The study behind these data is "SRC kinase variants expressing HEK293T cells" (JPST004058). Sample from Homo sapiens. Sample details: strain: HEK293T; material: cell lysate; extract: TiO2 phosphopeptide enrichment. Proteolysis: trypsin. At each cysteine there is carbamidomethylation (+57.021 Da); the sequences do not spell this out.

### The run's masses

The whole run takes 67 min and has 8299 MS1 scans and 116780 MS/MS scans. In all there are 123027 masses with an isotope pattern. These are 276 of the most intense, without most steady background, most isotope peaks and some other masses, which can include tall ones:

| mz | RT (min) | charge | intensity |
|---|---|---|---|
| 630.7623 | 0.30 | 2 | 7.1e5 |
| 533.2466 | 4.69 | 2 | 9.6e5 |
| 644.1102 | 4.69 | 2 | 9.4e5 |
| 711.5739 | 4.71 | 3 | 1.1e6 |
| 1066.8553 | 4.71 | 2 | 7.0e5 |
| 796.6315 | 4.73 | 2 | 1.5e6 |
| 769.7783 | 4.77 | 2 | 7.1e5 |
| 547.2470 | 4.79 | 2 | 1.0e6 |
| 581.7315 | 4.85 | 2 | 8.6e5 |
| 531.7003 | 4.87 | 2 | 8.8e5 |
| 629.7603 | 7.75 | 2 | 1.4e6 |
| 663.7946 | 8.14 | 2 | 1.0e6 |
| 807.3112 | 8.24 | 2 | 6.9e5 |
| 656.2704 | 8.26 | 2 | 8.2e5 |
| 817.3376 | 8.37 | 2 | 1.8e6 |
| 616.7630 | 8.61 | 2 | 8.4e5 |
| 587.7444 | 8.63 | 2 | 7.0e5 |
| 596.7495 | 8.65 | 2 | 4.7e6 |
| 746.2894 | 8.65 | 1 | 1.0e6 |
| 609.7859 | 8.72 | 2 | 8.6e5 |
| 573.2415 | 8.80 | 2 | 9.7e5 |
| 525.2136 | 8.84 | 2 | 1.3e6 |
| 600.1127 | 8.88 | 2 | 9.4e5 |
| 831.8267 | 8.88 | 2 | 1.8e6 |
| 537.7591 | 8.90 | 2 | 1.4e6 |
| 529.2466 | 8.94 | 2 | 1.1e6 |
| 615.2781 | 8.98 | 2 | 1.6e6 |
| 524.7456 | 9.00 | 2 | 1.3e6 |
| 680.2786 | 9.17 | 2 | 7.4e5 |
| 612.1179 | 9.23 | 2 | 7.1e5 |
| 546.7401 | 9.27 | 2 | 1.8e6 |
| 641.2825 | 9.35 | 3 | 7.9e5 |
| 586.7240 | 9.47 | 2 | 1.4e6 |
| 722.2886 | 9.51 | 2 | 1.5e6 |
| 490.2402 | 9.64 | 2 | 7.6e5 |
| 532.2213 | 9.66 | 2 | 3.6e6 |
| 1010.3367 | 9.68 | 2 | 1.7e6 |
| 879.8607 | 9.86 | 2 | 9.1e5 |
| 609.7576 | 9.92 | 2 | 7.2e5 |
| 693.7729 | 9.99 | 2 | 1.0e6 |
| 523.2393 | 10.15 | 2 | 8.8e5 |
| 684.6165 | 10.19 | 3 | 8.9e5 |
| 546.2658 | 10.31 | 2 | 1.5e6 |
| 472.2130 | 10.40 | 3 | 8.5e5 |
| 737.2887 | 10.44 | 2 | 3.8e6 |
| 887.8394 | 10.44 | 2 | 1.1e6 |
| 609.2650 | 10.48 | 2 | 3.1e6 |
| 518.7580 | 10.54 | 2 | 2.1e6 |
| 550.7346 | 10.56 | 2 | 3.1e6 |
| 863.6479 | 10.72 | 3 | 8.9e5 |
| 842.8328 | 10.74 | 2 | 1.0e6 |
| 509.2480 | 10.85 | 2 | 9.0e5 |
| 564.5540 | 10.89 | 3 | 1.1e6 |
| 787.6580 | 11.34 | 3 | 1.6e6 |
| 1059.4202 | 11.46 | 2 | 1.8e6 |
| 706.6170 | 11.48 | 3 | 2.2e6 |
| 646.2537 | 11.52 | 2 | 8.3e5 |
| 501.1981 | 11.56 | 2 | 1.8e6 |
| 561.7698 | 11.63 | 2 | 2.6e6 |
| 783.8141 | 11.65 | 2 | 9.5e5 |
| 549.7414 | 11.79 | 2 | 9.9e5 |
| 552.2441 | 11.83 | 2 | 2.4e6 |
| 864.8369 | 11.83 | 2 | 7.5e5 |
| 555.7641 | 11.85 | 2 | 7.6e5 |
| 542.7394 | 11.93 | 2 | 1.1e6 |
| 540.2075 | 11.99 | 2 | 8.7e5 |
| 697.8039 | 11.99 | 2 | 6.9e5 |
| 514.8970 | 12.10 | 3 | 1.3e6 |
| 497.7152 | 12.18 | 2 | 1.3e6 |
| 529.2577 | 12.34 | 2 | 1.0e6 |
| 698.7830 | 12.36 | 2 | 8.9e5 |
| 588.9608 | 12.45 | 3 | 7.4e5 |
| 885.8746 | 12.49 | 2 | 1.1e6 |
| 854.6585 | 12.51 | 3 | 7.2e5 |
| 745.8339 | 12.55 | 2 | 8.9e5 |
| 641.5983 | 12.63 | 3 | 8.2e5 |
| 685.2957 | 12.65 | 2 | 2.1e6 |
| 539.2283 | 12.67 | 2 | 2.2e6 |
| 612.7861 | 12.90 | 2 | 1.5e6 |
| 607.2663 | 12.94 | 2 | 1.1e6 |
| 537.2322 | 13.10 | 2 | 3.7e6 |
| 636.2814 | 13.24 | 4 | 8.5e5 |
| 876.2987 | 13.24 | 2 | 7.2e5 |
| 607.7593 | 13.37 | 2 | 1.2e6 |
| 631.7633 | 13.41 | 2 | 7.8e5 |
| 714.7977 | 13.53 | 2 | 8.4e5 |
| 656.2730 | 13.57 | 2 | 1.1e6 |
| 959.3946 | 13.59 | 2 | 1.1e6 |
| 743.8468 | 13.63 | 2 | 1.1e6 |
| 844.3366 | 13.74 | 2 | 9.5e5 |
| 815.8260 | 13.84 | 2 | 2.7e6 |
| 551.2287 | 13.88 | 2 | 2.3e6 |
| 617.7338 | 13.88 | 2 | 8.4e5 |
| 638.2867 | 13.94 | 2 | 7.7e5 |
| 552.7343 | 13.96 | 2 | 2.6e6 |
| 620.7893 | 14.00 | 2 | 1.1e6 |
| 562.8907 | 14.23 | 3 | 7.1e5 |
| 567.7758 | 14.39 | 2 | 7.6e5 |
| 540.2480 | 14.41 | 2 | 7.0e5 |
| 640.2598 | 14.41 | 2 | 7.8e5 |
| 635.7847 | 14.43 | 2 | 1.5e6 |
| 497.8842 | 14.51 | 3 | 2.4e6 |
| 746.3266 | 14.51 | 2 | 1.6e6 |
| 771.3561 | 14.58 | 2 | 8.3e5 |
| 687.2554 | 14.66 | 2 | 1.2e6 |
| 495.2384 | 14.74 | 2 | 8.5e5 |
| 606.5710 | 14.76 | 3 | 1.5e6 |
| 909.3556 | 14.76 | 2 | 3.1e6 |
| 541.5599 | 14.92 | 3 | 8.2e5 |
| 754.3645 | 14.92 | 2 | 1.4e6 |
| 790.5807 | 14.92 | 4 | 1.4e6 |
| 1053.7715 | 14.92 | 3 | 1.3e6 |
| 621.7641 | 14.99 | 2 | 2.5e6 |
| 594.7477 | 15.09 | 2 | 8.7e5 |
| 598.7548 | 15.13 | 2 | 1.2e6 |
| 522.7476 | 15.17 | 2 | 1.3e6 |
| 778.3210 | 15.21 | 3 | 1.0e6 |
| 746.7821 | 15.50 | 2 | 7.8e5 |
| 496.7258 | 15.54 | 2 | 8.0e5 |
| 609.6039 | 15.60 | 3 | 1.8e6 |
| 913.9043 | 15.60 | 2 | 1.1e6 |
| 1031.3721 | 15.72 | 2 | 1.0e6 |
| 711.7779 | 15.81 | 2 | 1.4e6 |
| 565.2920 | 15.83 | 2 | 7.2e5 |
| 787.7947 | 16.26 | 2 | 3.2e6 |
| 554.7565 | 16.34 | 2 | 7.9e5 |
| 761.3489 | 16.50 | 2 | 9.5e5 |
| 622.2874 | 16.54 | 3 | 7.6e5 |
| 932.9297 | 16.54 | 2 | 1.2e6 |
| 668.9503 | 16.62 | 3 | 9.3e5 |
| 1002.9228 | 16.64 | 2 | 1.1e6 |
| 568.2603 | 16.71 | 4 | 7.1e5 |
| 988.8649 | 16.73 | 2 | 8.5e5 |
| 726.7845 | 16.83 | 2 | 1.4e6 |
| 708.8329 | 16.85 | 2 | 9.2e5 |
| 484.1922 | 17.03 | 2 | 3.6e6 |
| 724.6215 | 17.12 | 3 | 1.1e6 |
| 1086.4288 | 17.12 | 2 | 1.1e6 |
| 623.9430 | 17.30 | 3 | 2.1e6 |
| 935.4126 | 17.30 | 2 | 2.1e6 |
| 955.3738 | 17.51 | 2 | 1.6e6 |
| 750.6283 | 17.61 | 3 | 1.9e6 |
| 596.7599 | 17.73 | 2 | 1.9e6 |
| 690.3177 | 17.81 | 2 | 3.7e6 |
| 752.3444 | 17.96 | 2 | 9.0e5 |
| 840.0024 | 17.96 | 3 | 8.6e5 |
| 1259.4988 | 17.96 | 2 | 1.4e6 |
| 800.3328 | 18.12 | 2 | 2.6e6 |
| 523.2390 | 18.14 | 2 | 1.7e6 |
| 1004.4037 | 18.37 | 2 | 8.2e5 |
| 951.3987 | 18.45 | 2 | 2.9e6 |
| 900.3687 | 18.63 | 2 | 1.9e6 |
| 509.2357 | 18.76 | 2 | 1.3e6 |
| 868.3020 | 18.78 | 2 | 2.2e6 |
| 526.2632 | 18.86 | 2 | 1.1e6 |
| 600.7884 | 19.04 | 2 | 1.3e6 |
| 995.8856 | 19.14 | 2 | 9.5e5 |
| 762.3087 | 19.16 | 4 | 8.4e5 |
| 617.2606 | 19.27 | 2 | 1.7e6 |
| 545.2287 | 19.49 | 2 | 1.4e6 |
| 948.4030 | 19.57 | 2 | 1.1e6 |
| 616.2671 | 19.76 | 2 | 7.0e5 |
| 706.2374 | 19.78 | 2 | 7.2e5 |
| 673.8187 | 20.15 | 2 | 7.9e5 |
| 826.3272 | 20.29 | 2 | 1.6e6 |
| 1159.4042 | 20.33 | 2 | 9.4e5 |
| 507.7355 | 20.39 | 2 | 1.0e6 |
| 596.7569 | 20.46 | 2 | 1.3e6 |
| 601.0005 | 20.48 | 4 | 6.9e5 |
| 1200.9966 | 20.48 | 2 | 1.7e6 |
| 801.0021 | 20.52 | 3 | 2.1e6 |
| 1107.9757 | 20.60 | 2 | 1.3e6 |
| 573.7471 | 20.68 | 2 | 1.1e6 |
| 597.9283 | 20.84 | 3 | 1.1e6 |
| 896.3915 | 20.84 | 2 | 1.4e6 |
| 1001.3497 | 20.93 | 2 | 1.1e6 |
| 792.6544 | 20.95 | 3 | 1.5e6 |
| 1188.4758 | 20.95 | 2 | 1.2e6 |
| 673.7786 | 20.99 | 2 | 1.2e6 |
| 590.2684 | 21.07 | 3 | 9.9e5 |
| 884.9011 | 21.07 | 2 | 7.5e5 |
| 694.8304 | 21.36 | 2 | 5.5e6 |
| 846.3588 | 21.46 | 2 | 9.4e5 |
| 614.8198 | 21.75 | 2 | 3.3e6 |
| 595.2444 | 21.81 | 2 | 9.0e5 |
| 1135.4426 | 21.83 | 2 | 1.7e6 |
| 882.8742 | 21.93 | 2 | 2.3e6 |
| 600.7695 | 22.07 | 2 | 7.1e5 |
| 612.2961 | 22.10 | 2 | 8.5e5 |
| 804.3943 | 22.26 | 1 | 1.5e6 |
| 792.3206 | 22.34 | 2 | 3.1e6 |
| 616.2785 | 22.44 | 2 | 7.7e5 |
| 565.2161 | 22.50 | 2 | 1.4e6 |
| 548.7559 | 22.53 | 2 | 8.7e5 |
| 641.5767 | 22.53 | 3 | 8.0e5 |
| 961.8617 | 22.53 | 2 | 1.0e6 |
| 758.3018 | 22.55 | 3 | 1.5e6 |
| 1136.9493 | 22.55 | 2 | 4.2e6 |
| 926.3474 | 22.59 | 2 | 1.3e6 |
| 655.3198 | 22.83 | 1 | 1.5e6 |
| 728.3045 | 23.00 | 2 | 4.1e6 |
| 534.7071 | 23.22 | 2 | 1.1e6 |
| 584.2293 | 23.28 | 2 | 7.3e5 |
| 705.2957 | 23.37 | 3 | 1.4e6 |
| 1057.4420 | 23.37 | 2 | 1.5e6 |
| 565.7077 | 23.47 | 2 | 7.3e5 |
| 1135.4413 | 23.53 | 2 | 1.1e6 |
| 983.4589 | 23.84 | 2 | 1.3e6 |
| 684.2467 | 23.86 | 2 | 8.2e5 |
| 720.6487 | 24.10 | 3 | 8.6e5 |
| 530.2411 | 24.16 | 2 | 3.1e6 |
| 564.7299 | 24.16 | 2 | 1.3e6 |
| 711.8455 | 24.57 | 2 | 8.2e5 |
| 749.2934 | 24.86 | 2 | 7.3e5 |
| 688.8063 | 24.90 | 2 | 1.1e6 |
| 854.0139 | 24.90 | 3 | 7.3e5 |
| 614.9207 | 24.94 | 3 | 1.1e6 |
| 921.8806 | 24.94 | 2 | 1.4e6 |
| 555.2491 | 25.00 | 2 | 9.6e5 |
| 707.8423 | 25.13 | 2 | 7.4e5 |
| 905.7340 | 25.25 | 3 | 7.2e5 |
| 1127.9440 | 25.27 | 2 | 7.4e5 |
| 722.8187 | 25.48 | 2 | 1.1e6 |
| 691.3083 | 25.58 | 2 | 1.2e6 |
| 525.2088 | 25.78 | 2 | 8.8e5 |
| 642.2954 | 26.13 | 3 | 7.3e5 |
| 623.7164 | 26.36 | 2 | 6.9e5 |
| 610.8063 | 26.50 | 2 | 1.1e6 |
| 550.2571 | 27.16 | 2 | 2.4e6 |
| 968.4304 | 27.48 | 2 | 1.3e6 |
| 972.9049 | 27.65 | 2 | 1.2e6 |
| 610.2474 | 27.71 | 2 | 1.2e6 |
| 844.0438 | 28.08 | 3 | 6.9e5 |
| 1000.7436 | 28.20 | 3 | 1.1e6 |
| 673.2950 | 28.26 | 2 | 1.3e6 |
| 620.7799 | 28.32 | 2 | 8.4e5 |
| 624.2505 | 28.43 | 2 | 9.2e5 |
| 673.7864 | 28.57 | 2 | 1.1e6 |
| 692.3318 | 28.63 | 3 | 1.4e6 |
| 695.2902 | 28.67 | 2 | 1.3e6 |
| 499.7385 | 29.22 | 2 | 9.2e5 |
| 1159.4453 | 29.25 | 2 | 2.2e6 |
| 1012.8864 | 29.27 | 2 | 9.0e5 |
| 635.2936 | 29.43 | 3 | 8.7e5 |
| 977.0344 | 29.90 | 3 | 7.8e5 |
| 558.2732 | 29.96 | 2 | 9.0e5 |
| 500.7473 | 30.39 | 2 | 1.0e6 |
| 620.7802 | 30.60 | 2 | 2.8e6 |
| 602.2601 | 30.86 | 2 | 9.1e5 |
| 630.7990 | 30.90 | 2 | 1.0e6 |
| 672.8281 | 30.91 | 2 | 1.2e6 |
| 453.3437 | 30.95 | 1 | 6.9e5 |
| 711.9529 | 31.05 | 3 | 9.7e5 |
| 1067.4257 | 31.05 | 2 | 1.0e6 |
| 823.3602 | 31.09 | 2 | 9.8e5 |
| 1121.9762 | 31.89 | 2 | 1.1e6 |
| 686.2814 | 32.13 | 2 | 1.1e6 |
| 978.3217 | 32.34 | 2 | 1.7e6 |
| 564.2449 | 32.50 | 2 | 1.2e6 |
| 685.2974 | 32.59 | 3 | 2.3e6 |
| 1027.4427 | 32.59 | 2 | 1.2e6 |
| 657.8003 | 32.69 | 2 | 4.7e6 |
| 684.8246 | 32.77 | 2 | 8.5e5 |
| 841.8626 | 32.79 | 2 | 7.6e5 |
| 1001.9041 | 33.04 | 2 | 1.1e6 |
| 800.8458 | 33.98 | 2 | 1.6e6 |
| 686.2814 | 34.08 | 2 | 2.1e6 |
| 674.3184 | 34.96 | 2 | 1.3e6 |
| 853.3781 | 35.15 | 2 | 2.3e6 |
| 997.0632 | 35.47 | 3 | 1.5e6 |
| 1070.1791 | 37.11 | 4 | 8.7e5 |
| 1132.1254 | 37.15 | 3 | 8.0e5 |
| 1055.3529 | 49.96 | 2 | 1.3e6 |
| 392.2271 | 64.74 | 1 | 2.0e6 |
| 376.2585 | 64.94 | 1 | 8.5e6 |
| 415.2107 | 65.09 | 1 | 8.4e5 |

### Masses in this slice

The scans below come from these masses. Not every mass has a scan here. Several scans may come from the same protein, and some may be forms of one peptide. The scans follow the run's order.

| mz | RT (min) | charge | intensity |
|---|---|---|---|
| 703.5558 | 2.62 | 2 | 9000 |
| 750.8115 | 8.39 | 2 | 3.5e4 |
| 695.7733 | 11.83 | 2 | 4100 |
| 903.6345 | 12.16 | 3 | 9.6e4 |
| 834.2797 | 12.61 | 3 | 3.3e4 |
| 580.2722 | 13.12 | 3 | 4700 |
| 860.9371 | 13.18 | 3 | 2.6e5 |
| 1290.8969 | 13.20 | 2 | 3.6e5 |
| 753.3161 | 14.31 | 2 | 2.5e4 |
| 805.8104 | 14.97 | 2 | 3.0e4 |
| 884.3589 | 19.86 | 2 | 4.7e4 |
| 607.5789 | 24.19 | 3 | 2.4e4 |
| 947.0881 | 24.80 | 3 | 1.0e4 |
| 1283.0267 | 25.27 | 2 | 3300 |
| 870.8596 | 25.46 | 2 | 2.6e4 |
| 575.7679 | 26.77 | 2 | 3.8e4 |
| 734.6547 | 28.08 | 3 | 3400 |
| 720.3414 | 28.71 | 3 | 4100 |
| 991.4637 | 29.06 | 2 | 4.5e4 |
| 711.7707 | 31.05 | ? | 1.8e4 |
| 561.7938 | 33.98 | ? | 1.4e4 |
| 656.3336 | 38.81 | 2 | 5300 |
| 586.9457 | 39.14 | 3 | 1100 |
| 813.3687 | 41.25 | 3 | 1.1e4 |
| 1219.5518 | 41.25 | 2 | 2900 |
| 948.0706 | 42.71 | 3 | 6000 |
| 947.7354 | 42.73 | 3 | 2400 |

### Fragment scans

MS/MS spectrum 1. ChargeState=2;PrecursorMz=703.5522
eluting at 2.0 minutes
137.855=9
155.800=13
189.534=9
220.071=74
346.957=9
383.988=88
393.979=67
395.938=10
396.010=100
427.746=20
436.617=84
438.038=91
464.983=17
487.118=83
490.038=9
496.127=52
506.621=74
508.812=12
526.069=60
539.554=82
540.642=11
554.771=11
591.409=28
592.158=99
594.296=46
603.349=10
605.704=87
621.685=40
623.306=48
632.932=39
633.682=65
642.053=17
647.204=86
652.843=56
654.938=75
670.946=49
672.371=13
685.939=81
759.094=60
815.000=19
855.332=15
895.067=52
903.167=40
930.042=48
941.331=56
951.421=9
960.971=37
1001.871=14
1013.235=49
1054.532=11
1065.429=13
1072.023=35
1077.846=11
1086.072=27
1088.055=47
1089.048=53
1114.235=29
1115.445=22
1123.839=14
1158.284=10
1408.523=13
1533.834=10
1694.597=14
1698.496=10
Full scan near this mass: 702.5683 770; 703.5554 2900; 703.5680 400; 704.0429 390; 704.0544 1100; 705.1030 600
Interpretation: not identified

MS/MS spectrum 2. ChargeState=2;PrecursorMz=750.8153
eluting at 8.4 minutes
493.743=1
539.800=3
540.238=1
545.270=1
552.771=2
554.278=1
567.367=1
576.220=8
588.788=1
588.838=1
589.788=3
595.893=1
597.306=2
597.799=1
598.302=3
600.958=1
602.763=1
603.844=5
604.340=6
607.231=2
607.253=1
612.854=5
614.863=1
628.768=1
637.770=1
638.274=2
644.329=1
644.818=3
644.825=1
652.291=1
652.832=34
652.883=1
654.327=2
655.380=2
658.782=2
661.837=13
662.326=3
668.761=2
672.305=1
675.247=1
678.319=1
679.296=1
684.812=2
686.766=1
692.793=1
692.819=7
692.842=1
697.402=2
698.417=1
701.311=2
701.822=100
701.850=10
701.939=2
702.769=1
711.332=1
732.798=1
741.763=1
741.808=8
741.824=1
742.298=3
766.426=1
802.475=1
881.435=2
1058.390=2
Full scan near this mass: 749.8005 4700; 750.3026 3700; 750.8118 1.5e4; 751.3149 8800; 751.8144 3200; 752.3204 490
Interpretation: SISRPRS[+79.9663]S[+79.9663]RS[+79.9663]K
P(correct): 35%
Runners-up: S[+79.9663]ISRPRSS[+79.9663]RS[+79.9663]K, 10%; S[+79.9663]IS[+79.9663]RPRSSRS[+79.9663]K, 10%; SIS[+79.9663]RPRSS[+79.9663]RS[+79.9663]K, 5%
Source protein: Serine/arginine-rich splicing factor 7 (SRSF7, Q16629), if the peptide is right
Labelled peaks, taking the likeliest candidate:
| m/z | ion |
|---|---|
| 701.822 | prec-H3PO4++ |
| 741.808 | prec-H2O++ |
| 742.298 | prec-NH3++ |
| 668.761 | b10-H2O++ |
| 697.402 | b6 |
| 607.231 | y8++ |
| 628.768 | b10-H3PO4++ |
| 766.426 | b7-H3PO4 |
| 545.270 | b9-H3PO4++ |

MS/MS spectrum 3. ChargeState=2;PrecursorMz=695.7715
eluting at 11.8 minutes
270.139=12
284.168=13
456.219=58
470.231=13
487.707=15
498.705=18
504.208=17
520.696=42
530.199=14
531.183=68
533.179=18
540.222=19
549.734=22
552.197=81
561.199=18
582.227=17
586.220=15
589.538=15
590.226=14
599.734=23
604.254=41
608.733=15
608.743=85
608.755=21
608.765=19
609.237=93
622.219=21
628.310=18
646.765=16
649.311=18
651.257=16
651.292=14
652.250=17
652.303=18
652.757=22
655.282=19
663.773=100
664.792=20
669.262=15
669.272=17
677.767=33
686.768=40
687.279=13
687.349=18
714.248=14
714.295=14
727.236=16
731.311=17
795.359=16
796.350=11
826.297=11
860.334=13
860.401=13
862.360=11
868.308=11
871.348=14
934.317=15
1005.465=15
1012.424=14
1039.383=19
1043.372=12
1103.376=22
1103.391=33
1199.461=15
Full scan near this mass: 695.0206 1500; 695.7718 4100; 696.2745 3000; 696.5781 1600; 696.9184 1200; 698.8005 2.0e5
Interpretation: SSLY[+79.9663]EQM[+15.9949]GDHK
P(correct): 99%
Source protein: General transcription factor 3C polypeptide 3 (GTF3C3, Q9Y5Q9)
Labelled peaks:
| m/z | ion |
|---|---|
| 663.773 | prec-CH4SO++ |
| 608.743 | y9++ |
| 552.197 | y8++ |
| 531.183 | b4 |
| 456.219 | y4 |
| 686.768 | prec-H2O++ |
| 1103.391 | y8 |
| 599.734 | y9-H2O++ |
| 652.757 | y10++ isotope |
| 1039.383 | y8-CH4SO |
| 652.250 | y10++ |
| 731.311 | y6 |
| 586.220 | y5-NH3 |
| 1199.461 | y9-NH3 |
| 714.295 | y6-NH3 |
| 284.168 | y2 |
| 1043.372 | b9-CH4SO |
| 796.350 | y7-CH4SO |

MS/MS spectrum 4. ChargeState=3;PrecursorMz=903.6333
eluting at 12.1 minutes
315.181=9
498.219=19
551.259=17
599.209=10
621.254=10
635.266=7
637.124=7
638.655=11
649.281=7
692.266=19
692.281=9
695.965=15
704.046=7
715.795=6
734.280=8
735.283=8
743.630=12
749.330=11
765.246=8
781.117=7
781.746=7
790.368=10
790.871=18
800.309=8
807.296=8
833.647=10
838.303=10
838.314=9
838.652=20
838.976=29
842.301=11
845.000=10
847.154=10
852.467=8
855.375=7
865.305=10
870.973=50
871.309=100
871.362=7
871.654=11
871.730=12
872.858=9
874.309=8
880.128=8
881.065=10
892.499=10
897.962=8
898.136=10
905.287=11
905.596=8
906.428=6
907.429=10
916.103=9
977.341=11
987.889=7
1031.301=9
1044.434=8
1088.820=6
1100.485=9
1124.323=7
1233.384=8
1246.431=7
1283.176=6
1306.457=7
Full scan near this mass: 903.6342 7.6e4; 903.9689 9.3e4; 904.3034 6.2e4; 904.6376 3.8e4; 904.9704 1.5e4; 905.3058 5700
Interpretation: KGFEEEHKDS[+79.9663]DDDS[+79.9663]S[+79.9663]DDEQEK
P(correct): 35%
Source protein: Splicing factor 3B subunit 2 (SF3B2, Q13435), if the peptide is right
Labelled peaks:
| m/z | ion |
|---|---|
| 871.309 | prec-H3PO4+++ isotope |
| 870.973 | prec-H3PO4+++ |
| 1100.485 | b9 |
| 315.181 | b3-H2O |
| 1031.301 | b16++ |
| 897.962 | prec-NH3+++ |
| 1124.323 | y17++ |
| 1088.820 | b17++ |

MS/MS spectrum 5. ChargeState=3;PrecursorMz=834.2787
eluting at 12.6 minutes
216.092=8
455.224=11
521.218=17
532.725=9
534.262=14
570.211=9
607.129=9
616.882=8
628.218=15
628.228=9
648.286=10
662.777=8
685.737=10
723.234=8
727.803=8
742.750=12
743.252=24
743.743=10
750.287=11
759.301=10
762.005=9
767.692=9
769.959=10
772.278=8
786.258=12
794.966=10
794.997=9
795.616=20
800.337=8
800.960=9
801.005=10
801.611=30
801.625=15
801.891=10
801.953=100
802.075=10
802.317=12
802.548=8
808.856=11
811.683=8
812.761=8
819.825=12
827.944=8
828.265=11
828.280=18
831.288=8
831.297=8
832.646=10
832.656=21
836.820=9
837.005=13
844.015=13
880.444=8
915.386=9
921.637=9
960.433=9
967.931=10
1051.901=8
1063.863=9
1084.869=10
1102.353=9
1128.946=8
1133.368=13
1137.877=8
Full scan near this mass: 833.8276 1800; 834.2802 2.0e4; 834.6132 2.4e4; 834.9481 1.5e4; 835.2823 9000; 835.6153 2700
Interpretation: GFEEEHKDS[+79.9663]DDDSS[+79.9663]DDEQEK
P(correct): 30%
Runners-up: GFEEEHKDS[+79.9663]DDDS[+79.9663]SDDEQEK, 25%
Source protein: Splicing factor 3B subunit 2 (SF3B2, Q13435), if the peptide is right
Labelled peaks, taking the likeliest candidate:
| m/z | ion |
|---|---|
| 828.280 | prec-H2O+++ |
| 521.218 | b9-H3PO4++ |
| 801.625 | prec-H3PO4+++ |
| 742.750 | b12++ |
| 786.258 | b13++ |
| 648.286 | y5 |
| 570.211 | b9++ |
| 723.234 | y17+++ |

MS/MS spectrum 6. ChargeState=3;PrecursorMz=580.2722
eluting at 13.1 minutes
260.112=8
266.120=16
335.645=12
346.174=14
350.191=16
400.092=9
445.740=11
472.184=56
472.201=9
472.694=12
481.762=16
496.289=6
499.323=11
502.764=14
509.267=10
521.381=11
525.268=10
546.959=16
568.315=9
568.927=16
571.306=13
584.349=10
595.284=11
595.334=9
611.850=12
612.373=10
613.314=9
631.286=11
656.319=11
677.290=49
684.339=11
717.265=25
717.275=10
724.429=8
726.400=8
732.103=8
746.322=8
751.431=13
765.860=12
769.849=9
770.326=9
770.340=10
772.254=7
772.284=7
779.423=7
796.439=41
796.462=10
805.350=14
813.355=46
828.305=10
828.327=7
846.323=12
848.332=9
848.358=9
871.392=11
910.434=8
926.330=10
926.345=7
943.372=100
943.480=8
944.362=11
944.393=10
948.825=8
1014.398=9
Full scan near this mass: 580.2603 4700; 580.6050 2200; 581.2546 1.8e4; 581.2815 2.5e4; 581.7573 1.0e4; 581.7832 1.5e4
Interpretation: LSGKPQNAPEGY[+79.9663]QNR
P(correct): 99%
Source protein: Cell division cycle protein 20 homolog (CDC20, Q12834)
Labelled peaks:
| m/z | ion |
|---|---|
| 943.372 | y7 |
| 472.184 | y7++ |
| 677.290 | y11++ |
| 813.355 | y14++ |
| 796.439 | b8 |
| 502.764 | b10-H2O++ |
| 846.323 | y6 |
| 828.305 | y6-H2O |
| 717.275 | y5 |
| 769.849 | y13++ |
| 1014.398 | y8 |
| 779.423 | b8-NH3 |
| 926.345 | y7-NH3 |

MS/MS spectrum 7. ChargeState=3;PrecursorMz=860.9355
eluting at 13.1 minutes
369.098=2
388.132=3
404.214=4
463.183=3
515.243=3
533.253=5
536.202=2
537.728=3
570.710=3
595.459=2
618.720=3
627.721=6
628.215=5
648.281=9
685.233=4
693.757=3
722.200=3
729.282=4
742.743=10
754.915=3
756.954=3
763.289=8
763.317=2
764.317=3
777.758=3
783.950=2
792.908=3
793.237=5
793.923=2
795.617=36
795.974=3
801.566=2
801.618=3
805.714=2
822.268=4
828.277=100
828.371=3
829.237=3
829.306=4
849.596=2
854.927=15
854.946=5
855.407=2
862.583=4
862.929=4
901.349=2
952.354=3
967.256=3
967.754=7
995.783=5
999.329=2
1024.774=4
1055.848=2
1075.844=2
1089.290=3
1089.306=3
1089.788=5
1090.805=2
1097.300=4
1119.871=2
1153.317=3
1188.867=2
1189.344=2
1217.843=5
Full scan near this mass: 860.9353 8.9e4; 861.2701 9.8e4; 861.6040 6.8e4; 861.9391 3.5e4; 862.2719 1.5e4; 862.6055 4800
Interpretation: GFEEEHKDS[+79.9663]DDDS[+79.9663]S[+79.9663]DDEQEK
P(correct): 95%
Source protein: Splicing factor 3B subunit 2 (SF3B2, Q13435)
Labelled peaks:
| m/z | ion |
|---|---|
| 828.277 | prec-H3PO4+++ |
| 854.927 | prec-H2O+++ |
| 742.743 | b12++ |
| 648.281 | y5 |
| 967.754 | b15++ isotope |
| 627.721 | b10++ |
| 533.253 | y4 |
| 1089.788 | b17++ isotope |
| 1217.843 | b19++ |
| 793.237 | y18+++ isotope |
| 404.214 | y3 |
| 729.282 | b6 |
| 1097.300 | y8 |
| 1024.774 | b16++ |
| 685.233 | b11++ |
| 618.720 | b10-H2O++ |
| 967.256 | b15++ |
| 463.183 | b4 |
| 1089.290 | b17++ |
| 515.243 | y4-H2O |
| 792.908 | y18+++ |
| 1153.317 | b18++ |
| 693.757 | b12-H3PO4++ |
| 388.132 | EEE internal |
| 1188.867 | y18++ |
| 999.329 | y8-H3PO4 |
| 763.317 | y6 |

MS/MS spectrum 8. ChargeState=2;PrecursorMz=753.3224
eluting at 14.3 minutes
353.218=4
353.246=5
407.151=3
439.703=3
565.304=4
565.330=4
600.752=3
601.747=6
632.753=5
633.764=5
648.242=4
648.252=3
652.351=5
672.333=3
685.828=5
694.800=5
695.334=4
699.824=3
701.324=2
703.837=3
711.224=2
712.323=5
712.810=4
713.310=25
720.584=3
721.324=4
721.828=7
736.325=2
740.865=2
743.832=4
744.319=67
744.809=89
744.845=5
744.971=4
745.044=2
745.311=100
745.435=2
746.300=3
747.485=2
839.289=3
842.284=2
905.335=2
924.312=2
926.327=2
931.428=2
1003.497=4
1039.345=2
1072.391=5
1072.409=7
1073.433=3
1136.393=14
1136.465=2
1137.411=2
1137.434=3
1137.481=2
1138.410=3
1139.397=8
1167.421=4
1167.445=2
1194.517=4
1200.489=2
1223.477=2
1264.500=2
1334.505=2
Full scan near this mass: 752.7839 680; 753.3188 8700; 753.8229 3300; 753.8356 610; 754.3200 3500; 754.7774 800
Interpretation: QIKPDM[+15.9949]ETY[+79.9663]ER
P(correct): 98%
Source protein: Pre-mRNA-splicing factor SYF2 (SYF2, O95926)
Labelled peaks:
| m/z | ion |
|---|---|
| 744.809 | prec-NH3++ |
| 744.319 | prec-H2O++ |
| 1136.393 | y8 |
| 721.828 | prec-CH4SO++ isotope |
| 1072.409 | y8-CH4SO |
| 601.747 | b9++ |
| 632.753 | y9++ |
| 648.242 | y4 |
| 721.324 | prec-CH4SO++ |
| 353.218 | b3-NH3 |
| 565.304 | b5-NH3 |
| 600.752 | y9-CH4SO++ |
| 1264.500 | y9 |
| 924.312 | y6 |
| 1039.345 | y7 |

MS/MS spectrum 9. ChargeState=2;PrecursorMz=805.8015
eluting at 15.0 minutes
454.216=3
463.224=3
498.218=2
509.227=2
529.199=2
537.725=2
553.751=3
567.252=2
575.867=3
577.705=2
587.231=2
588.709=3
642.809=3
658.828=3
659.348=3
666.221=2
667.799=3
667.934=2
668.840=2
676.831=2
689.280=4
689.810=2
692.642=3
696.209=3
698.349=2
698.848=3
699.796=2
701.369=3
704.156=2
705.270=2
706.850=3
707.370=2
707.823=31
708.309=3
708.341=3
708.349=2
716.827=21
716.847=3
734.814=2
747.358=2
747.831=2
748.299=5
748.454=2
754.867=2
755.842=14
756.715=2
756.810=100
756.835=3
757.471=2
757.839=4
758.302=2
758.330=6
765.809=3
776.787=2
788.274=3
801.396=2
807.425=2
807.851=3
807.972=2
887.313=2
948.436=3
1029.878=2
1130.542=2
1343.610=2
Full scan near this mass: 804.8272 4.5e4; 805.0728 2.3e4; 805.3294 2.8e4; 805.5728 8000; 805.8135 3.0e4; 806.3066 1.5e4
Interpretation: no peptide assigned

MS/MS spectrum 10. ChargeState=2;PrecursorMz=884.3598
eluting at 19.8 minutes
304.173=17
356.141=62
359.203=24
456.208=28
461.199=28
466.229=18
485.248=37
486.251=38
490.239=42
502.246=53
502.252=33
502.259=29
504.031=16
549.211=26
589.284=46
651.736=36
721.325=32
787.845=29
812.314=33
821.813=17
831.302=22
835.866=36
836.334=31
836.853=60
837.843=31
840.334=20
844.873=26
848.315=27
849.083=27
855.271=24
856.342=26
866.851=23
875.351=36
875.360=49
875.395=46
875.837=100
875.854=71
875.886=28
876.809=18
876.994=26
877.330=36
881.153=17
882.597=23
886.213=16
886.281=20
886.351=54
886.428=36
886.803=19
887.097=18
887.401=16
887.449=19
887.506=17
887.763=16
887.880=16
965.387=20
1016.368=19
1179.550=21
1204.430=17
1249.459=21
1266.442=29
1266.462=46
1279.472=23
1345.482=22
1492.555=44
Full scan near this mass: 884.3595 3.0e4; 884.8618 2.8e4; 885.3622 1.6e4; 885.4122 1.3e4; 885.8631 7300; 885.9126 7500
Interpretation: RFGEY[+79.9663]NSNMSPEEK
P(correct): 50%
Runners-up: RFGEYNS[+79.9663]NMSPEEK, 35%
Source protein: Nucleolar protein 14 (NOP14, P78316)
Labelled peaks, taking the likeliest candidate:
| m/z | ion |
|---|---|
| 875.837 | prec-NH3++ |
| 589.284 | y5 |
| 1266.462 | b10 |
| 1492.555 | b12 |
| 490.239 | b4 |
| 875.351 | prec-H2O++ |
| 502.252 | y4 |
| 461.199 | y8++ |
| 1345.482 | b11-H2O |
| 304.173 | b2 |

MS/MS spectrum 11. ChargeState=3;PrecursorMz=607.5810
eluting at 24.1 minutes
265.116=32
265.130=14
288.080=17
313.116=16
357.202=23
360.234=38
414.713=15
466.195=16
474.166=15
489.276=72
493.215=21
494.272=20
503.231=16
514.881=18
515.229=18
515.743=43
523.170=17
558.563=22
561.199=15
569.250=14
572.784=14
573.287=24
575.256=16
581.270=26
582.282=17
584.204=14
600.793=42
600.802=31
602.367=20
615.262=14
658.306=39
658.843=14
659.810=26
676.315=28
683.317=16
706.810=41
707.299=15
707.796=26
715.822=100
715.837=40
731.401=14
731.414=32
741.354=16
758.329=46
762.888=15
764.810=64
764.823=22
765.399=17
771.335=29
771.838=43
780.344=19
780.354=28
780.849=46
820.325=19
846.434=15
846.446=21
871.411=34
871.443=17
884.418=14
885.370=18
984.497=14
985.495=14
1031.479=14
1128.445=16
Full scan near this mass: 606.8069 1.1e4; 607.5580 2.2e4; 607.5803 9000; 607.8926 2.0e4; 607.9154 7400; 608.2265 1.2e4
Interpretation: YEDDGIS[+79.9663]DDEIEGKR
P(correct): 99%
Source protein: Lysine-specific demethylase 2A (KDM2A, Q9Y2K7)
Labelled peaks:
| m/z | ion |
|---|---|
| 715.822 | y13-H3PO4++ |
| 489.276 | y4 |
| 764.810 | y13++ |
| 515.743 | y9-H3PO4++ |
| 600.793 | y11-H3PO4++ |
| 658.306 | y12-H3PO4++ |
| 360.234 | y3 |
| 265.116 | a2 |
| 707.796 | y12++ isotope |
| 357.202 | y6-H2O++ |
| 602.367 | y5 |
| 820.325 | y14-H2O++ |
| 780.344 | y14-H3PO4++ |
| 288.080 | DDG internal |
| 523.170 | b4 |
| 1128.445 | y9 |
| 846.434 | y7 |
| 707.299 | y12++ |
| 414.713 | y7-H2O++ |
| 731.401 | y6 |

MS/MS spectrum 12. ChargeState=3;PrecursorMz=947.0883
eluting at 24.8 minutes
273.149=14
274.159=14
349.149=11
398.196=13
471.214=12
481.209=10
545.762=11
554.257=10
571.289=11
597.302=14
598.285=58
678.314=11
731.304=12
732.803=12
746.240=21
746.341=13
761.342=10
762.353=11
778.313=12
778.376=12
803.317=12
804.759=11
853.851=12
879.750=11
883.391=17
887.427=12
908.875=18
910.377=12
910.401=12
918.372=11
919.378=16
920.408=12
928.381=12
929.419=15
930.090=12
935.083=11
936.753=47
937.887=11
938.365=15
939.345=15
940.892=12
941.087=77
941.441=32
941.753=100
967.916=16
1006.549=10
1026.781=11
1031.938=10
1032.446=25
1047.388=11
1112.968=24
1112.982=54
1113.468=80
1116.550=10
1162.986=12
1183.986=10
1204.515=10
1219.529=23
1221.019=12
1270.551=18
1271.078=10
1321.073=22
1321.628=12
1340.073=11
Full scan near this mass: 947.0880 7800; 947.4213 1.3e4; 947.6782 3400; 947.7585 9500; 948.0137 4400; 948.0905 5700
Interpretation: QATTNVYQVQTGSEY[+79.9663]TDTSNHSSLK
P(correct): 80%
Source protein: ARF GTPase-activating protein GIT2 (GIT2, Q14161), if the peptide is right
Labelled peaks:
| m/z | ion |
|---|---|
| 941.087 | prec-H2O+++ |
| 598.285 | b6-NH3 |
| 1112.968 | y19++ |
| 1219.529 | y21++ |
| 908.875 | y16-H2O++ |
| 597.302 | b6-H2O |
| 803.317 | y14++ |
| 853.851 | y15++ |
| 778.376 | b7 |
| 731.304 | y12++ |
| 761.342 | b7-NH3 |
| 1116.550 | b10-NH3 |

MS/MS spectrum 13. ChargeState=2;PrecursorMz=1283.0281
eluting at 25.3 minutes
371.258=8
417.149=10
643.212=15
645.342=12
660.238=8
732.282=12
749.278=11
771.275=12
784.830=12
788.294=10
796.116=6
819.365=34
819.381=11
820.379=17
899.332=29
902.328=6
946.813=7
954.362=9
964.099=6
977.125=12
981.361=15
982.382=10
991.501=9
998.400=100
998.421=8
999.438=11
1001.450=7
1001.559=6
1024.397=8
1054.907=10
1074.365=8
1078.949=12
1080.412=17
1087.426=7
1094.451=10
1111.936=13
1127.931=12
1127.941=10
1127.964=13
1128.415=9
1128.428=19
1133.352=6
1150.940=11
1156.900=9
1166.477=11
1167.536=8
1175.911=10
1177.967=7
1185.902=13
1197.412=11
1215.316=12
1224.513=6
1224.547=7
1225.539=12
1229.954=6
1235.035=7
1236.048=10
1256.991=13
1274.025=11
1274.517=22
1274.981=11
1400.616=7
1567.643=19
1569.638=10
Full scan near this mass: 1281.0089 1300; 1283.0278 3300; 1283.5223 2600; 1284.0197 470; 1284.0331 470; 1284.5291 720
Interpretation: [-17.0265]-QENCGAQQVPAGPGTST[+79.9663]PPSS[+79.9663]PVR
P(correct): 55%
Runners-up: [-17.0265]-QENCGAQQVPAGPGTS[+79.9663]TPPSS[+79.9663]PVR, 15%; [-17.0265]-QENCGAQQVPAGPGTST[+79.9663]PPS[+79.9663]SPVR, 10%
Source protein: tRNA-dihydrouridine(47) synthase [NAD(P)(+)]-like (DUS3L, Q96G46), if the peptide is right
Labelled peaks, taking the likeliest candidate:
| m/z | ion |
|---|---|
| 998.400 | b9 |
| 899.332 | b8 |
| 1274.517 | prec-NH3++ |
| 1567.643 | y15 |
| 981.361 | b9-NH3 |
| 643.212 | b6 |
| 771.275 | b7 |
| 819.381 | y7 |
| 1166.477 | b11 |
| 1274.025 | prec-H2O++ |
| 982.382 | y8-H2O |
| 1087.426 | y9 |

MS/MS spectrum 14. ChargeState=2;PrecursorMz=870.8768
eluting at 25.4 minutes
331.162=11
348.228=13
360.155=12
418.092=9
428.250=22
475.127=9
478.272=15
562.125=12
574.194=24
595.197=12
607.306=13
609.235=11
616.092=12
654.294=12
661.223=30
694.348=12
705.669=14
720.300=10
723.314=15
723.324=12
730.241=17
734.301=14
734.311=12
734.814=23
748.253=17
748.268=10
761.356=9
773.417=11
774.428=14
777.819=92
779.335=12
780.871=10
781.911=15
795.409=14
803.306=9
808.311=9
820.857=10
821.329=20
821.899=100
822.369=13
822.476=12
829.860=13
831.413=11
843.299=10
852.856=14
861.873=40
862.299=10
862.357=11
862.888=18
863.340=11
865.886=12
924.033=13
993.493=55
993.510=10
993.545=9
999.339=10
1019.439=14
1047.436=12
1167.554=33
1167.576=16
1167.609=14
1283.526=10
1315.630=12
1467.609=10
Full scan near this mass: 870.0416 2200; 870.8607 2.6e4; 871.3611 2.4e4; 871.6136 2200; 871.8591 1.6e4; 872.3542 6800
Interpretation: VSSGY[+79.9663]SSPTTSEMSIK
P(correct): 99%
Source protein: Tetratricopeptide repeat protein 28 (TTC28, Q96AY4)
Labelled peaks:
| m/z | ion |
|---|---|
| 821.899 | prec-H3PO4++ |
| 777.819 | y14++ |
| 993.493 | y9 |
| 861.873 | prec-H2O++ |
| 1167.554 | y11 |
| 661.223 | b6 |
| 574.194 | b5 |
| 821.329 | y15++ |
| 730.241 | b7-H2O |
| 748.253 | b7 |
| 478.272 | y4 |
| 607.306 | y5 |
| 694.348 | y6 |
| 734.311 | y13++ |
| 331.162 | b4 |
| 862.357 | prec-NH3++ |
| 1467.609 | y13 |

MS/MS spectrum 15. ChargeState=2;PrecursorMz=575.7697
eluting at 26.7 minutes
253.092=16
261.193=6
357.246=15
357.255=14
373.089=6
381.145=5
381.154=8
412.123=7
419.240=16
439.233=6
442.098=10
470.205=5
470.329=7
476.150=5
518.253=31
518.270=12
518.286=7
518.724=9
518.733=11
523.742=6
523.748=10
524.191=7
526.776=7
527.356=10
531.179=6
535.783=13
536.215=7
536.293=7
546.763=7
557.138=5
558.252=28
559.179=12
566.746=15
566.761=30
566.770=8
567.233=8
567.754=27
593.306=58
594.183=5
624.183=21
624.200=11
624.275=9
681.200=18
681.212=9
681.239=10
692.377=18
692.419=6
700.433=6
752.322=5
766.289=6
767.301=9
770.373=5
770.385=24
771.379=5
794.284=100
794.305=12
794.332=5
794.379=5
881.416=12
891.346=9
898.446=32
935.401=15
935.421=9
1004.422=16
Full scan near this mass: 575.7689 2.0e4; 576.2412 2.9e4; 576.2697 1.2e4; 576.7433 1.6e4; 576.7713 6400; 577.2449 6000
Interpretation: DHQY[+79.9663]GLPIK
P(correct): 99%
Source protein: Nucleolar protein 10 (NOL10, Q9BSC4)
Labelled peaks:
| m/z | ion |
|---|---|
| 794.284 | b6 |
| 898.446 | y7 |
| 518.253 | y8++ |
| 566.761 | prec-H2O++ |
| 770.385 | y6 |
| 624.183 | b4 |
| 681.200 | b5 |
| 253.092 | b2 |
| 1004.422 | b8 |
| 357.246 | y3 |
| 881.416 | y7-NH3 |
| 527.356 | y5 |
| 891.346 | b7 |
| 381.154 | b3 |
| 526.776 | prec-H3PO4++ |
| 470.329 | y4 |
| 766.289 | a6 |

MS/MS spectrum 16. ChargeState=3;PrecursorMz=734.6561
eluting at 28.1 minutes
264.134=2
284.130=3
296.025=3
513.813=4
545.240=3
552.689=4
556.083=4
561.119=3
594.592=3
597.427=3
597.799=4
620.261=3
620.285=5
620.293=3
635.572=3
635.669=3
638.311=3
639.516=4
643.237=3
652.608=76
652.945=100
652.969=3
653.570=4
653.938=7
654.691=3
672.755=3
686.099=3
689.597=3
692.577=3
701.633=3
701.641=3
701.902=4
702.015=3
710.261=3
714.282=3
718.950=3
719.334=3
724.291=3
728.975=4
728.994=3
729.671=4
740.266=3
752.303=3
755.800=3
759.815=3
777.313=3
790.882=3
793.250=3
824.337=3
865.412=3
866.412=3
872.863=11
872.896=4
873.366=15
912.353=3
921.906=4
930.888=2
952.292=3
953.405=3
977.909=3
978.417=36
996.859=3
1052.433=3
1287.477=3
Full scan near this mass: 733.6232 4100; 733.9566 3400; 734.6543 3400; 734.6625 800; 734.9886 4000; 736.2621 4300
Interpretation: VFPNPESERNS[+79.9663]PDVSYER
P(correct): 75%
Runners-up: VFPNPES[+79.9663]ERNSPDVSYER, 5%
Source protein: Zinc finger protein ZFPM2 (ZFPM2, Q8WW38)
Labelled peaks, taking the likeliest candidate:
| m/z | ion |
|---|---|
| 652.945 | y16+++ isotope |
| 652.608 | y16+++ |
| 978.417 | y16++ |
| 873.366 | y14++ isotope |
| 872.863 | y14++ |
| 728.975 | prec-NH3+++ |
| 701.633 | y17+++ |
| 620.261 | y15+++ |
| 759.815 | y12++ |
| 824.337 | y13++ |
| 620.293 | b11-H3PO4++ |
| 865.412 | y7 |

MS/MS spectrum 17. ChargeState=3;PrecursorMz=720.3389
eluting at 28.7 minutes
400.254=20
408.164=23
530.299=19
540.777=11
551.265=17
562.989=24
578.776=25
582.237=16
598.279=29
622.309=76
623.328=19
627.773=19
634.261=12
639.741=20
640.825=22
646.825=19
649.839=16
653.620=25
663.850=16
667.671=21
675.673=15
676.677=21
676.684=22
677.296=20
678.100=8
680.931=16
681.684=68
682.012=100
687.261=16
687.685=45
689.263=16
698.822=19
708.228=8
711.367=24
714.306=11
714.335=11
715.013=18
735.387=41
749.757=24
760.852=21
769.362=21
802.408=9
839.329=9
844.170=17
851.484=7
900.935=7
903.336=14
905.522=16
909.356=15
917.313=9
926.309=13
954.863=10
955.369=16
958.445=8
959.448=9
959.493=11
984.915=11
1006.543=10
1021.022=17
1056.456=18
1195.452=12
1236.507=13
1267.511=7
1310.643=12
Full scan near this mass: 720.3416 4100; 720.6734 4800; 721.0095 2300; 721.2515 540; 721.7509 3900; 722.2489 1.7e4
Interpretation: KVTAEADSSS[+79.9663]PTGILATSESK
P(correct): 55%
Runners-up: KVTAEADSS[+79.9663]SPTGILATSESK, 30%
Source protein: Shootin-1 (SHTN1, A0MZ66)
Labelled peaks, taking the likeliest candidate:
| m/z | ion |
|---|---|
| 622.309 | y6 |
| 687.685 | prec-H3PO4+++ |
| 735.387 | y7 |
| 578.776 | b12-H3PO4++ |
| 760.852 | b15-NH3++ |
| 769.362 | b15++ |
| 400.254 | b4 |
| 627.773 | b12++ |
| 551.265 | y5 |
| 1236.507 | b12-H2O |
| 714.335 | prec-H2O+++ |
| 714.306 | y14-NH3++ |
| 1006.543 | y10 |
| 802.408 | b8 |
| 959.448 | b10-H3PO4 isotope |
| 958.445 | b10-H3PO4 |

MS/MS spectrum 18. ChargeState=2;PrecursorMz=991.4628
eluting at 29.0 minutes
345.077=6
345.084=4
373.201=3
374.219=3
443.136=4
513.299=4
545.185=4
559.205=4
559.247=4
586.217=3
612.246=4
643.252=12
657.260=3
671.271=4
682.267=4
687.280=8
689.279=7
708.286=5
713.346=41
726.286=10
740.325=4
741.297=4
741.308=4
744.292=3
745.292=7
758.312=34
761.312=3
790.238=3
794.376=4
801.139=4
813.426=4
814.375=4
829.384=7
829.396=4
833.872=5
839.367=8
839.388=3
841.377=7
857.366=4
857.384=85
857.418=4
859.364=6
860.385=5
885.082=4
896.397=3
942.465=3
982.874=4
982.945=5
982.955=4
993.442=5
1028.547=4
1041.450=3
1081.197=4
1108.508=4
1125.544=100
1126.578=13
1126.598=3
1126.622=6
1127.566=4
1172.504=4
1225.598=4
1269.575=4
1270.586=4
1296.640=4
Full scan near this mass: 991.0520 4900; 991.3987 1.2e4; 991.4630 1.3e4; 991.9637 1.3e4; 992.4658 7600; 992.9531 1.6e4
Interpretation: TITY[+79.9663]QAVPSEVPNEEPK
P(correct): 98%
Source protein: Eukaryotic translation initiation factor 2A (EIF2A, Q9BY44)
Labelled peaks:
| m/z | ion |
|---|---|
| 1125.544 | y10 |
| 857.384 | b7 |
| 713.346 | y6 |
| 758.312 | b6 |
| 839.367 | b7-H2O |
| 687.280 | b5 |
| 829.384 | a7 |
| 982.945 | prec-NH3++ |
| 833.872 | y14++ |
| 1108.508 | y10-NH3 |
| 741.297 | b6-NH3 |
| 1270.586 | b11 isotope |
| 345.084 | TY[+79.9663] internal |
| 1269.575 | b11 |
| 443.136 | Y[+79.9663]QA internal |
| 373.201 | y3 |
| 942.465 | prec-H3PO4++ |
| 1041.450 | b9 |

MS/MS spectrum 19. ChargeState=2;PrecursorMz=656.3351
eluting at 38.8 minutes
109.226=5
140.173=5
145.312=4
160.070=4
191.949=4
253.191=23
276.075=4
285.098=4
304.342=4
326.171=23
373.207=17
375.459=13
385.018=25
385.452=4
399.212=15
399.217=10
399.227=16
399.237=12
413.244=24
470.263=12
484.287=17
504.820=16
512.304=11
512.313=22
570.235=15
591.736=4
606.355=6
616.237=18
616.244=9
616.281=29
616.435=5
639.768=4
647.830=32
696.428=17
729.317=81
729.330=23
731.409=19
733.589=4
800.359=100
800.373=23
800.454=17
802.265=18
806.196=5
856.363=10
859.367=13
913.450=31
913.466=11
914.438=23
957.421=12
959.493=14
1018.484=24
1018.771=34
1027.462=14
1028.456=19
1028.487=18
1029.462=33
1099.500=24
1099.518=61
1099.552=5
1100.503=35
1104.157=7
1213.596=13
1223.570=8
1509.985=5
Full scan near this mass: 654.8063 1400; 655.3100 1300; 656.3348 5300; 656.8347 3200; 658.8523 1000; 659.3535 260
Interpretation: VLADLAIY[+79.9663]EPK
P(correct): 99%
Source protein: Large ribosomal subunit protein bL20m (MRPL20, Q9BYC9)
Labelled peaks:
| m/z | ion |
|---|---|
| 800.359 | y6 |
| 729.317 | y5 |
| 647.830 | prec-NH3++ |
| 913.450 | y7 |
| 1099.500 | y9 |
| 1028.456 | y8 |
| 616.237 | y4 |
| 696.428 | b7 |
| 373.207 | y3 |
| 399.227 | b4 |
| 512.304 | b5 |

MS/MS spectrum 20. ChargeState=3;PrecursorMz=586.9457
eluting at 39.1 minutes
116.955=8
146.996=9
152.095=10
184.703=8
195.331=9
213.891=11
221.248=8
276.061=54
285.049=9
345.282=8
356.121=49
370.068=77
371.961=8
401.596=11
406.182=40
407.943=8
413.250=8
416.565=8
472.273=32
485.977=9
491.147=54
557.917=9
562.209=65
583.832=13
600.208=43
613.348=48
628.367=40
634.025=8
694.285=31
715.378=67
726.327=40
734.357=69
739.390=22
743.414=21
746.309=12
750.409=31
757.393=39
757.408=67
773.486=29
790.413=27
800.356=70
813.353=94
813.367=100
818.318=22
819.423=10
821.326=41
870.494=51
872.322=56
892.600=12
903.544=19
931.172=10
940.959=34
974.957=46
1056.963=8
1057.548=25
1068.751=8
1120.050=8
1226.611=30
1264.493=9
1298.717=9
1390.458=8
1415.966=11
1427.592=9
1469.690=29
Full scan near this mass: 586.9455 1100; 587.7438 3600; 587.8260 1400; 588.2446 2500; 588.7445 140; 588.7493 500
Interpretation: ICDQWDALGSLTHSR
P(correct): 55%
Source protein: Alpha-actinin-4 (ACTN4, O43707), if the peptide is right
Labelled peaks:
| m/z | ion |
|---|---|
| 734.357 | y13-H2O++ |
| 872.322 | b7-NH3 |
| 870.494 | y8 |
| 613.348 | y5 |
| 757.393 | y7 |
| 818.318 | b6 |
| 739.390 | y7-H2O |

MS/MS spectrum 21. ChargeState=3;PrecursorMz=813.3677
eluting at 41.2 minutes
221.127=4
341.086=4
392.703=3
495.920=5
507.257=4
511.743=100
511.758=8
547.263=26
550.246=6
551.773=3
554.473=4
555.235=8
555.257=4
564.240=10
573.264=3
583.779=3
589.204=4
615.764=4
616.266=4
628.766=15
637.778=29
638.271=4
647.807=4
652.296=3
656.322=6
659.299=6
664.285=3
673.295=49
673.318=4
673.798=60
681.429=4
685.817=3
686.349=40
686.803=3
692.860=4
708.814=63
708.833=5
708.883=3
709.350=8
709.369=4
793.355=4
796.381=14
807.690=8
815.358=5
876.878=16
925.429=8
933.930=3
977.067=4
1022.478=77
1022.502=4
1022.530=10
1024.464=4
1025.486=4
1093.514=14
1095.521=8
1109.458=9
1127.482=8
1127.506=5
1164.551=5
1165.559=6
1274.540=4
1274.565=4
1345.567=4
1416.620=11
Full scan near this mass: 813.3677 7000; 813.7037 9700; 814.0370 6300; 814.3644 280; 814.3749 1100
Interpretation: ATRDELPY[+79.9663]TFAAPESYEELR
P(correct): 90%
Source protein: Nucleolar protein 14 (NOP14, P78316)
Labelled peaks:
| m/z | ion |
|---|---|
| 511.743 | y8++ |
| 1022.478 | y8 |
| 708.814 | b12++ |
| 673.798 | b11++ isotope |
| 673.295 | b11++ |
| 686.349 | b6 |
| 637.778 | b10++ |
| 547.263 | y9++ |
| 876.878 | y14++ |
| 628.766 | b10-H2O++ |
| 1093.514 | y9 |
| 796.381 | y6 |
| 1416.620 | b12 |
| 564.240 | b9++ |
| 1109.458 | b9-H2O |
| 1127.482 | b9 |
| 555.235 | b9-H2O++ |
| 925.429 | y7 |
| 709.350 | y5 |
| 807.690 | prec-NH3+++ |
| 656.322 | y11++ |
| 1165.559 | y10 isotope |
| 1164.551 | y10 |
| 589.204 | PY[+79.9663]TF internal |
| 555.257 | b5-H2O |
| 1274.540 | b10 |
| 1345.567 | b11 |
| 647.807 | y11-NH3++ |
| 664.285 | b11-H2O++ |
| 573.264 | b5 |

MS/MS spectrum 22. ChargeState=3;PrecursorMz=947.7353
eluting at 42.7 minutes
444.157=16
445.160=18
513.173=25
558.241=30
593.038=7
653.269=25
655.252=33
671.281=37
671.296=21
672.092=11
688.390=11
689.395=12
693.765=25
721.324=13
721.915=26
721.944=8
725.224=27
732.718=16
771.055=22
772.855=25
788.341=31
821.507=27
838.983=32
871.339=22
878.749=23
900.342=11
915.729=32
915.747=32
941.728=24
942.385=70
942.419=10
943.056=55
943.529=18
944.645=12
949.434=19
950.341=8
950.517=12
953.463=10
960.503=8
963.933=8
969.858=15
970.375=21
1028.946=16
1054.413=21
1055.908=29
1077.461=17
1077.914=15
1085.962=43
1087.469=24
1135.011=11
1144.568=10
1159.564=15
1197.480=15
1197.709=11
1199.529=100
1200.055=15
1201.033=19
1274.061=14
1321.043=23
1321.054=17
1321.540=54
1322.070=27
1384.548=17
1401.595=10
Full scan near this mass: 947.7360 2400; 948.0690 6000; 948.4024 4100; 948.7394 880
Interpretation: SIY[+79.9663]NLNEDEELTHY[+79.9663]GQSLADIEK
P(correct): 90%
Source protein: Nucleolar protein 14 (NOP14, P78316)
Labelled peaks:
| m/z | ion |
|---|---|
| 1199.529 | y20++ |
| 1321.540 | y21++ isotope |
| 1085.962 | y18++ |
| 671.281 | b5 |
| 653.269 | b5-H2O |
| 941.728 | prec-H2O+++ |
| 1321.043 | y21++ |
| 1077.461 | y18-NH3++ |
| 444.157 | b3 |
| 1028.946 | y17++ |
| 969.858 | b15++ |
| 721.324 | y12++ |
| 688.390 | y6 |
| 960.503 | y9 |

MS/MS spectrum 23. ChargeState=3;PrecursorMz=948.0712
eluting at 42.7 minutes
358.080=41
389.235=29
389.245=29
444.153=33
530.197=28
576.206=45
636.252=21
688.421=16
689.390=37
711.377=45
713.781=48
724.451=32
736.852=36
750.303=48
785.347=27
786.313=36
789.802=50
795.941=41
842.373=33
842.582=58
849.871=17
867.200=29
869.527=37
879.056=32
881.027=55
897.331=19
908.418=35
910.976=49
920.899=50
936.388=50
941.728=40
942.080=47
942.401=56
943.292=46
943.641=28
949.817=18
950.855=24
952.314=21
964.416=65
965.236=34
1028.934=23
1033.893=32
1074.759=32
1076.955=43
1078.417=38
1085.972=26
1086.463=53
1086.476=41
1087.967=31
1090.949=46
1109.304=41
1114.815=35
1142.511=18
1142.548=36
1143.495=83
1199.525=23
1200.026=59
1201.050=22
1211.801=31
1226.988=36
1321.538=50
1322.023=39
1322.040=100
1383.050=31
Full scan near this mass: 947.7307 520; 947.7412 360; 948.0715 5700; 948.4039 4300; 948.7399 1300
Interpretation: SIY[+79.9663]NLNEDEELTHY[+79.9663]GQSLADIEK at M+1
P(correct): 55%
Source protein: Nucleolar protein 14 (NOP14, P78316), if the peptide is right
Labelled peaks:
| m/z | ion |
|---|---|
| 964.416 | y16++ |
| 1200.026 | y20++ isotope |
| 881.027 | y21+++ |
| 1076.955 | y18-H2O++ |
| 1086.476 | y18++ isotope |
| 941.728 | prec-H2O+++ |
| 1226.988 | b20++ |
| 444.153 | b3 |
| 842.373 | y14++ |
| 1033.893 | b16++ |
| 389.235 | y3 |
| 1085.972 | y18++ |
| 1028.934 | y17++ |
| 1199.525 | y20++ |
| 897.331 | b7-NH3 |
| 1142.511 | y19++ |

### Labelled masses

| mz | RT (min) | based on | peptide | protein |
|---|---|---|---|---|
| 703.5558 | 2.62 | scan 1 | unlabelled | - |
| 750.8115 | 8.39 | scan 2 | SISRPRS[+79.9663]S[+79.9663]RS[+79.9663]K (only a guess) | SRSF7, if the peptide is right |
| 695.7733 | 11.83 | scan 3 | SSLY[+79.9663]EQM[+15.9949]GDHK | GTF3C3 |
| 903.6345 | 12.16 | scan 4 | KGFEEEHKDS[+79.9663]DDDS[+79.9663]S[+79.9663]DDEQEK (only a guess) | SF3B2, if the peptide is right |
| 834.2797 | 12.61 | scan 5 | GFEEEHKDS[+79.9663]DDDSS[+79.9663]DDEQEK (only a guess) | SF3B2, if the peptide is right |
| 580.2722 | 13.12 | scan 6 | LSGKPQNAPEGY[+79.9663]QNR | CDC20 |
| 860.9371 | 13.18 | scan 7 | GFEEEHKDS[+79.9663]DDDS[+79.9663]S[+79.9663]DDEQEK | SF3B2 |
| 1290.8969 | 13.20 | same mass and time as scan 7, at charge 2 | GFEEEHKDS[+79.9663]DDDS[+79.9663]S[+79.9663]DDEQEK | SF3B2 |
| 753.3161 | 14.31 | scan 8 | QIKPDM[+15.9949]ETY[+79.9663]ER | SYF2 |
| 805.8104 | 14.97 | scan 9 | unlabelled | - |
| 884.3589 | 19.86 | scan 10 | RFGEY[+79.9663]NSNMSPEEK (site uncertain) | NOP14 |
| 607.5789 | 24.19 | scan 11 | YEDDGIS[+79.9663]DDEIEGKR | KDM2A |
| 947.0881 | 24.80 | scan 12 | QATTNVYQVQTGSEY[+79.9663]TDTSNHSSLK (uncertain) | GIT2, if the peptide is right |
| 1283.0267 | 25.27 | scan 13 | [-17.0265]-QENCGAQQVPAGPGTST[+79.9663]PPSS[+79.9663]PVR (uncertain) | DUS3L, if the peptide is right |
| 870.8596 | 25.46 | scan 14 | VSSGY[+79.9663]SSPTTSEMSIK | TTC28 |
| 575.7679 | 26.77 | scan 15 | DHQY[+79.9663]GLPIK | NOL10 |
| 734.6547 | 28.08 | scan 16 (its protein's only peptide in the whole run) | VFPNPESERNS[+79.9663]PDVSYER (site uncertain) | ZFPM2 (rests on one peptide) |
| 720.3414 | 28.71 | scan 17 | KVTAEADSSS[+79.9663]PTGILATSESK (site uncertain) | SHTN1 |
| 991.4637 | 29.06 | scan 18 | TITY[+79.9663]QAVPSEVPNEEPK | EIF2A |
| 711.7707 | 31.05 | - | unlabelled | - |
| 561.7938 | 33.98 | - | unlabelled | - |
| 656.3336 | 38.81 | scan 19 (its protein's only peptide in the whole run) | VLADLAIY[+79.9663]EPK | MRPL20 (rests on one peptide) |
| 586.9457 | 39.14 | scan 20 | ICDQWDALGSLTHSR (uncertain) | ACTN4, if the peptide is right |
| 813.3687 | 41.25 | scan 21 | ATRDELPY[+79.9663]TFAAPESYEELR | NOP14 |
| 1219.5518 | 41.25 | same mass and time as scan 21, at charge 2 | ATRDELPY[+79.9663]TFAAPESYEELR | NOP14 |
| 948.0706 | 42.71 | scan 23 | SIY[+79.9663]NLNEDEELTHY[+79.9663]GQSLADIEK at M+1 (uncertain) | NOP14, if the peptide is right |
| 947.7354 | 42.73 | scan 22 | SIY[+79.9663]NLNEDEELTHY[+79.9663]GQSLADIEK | NOP14 |

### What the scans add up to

- Scans 10, 21 and 22: 3 peptides of Nucleolar protein 14 (NOP14, P78316). These scans cover residues 87-100, 117-139 and 417-436 of its 857 residues. Scan 23 may belong here too.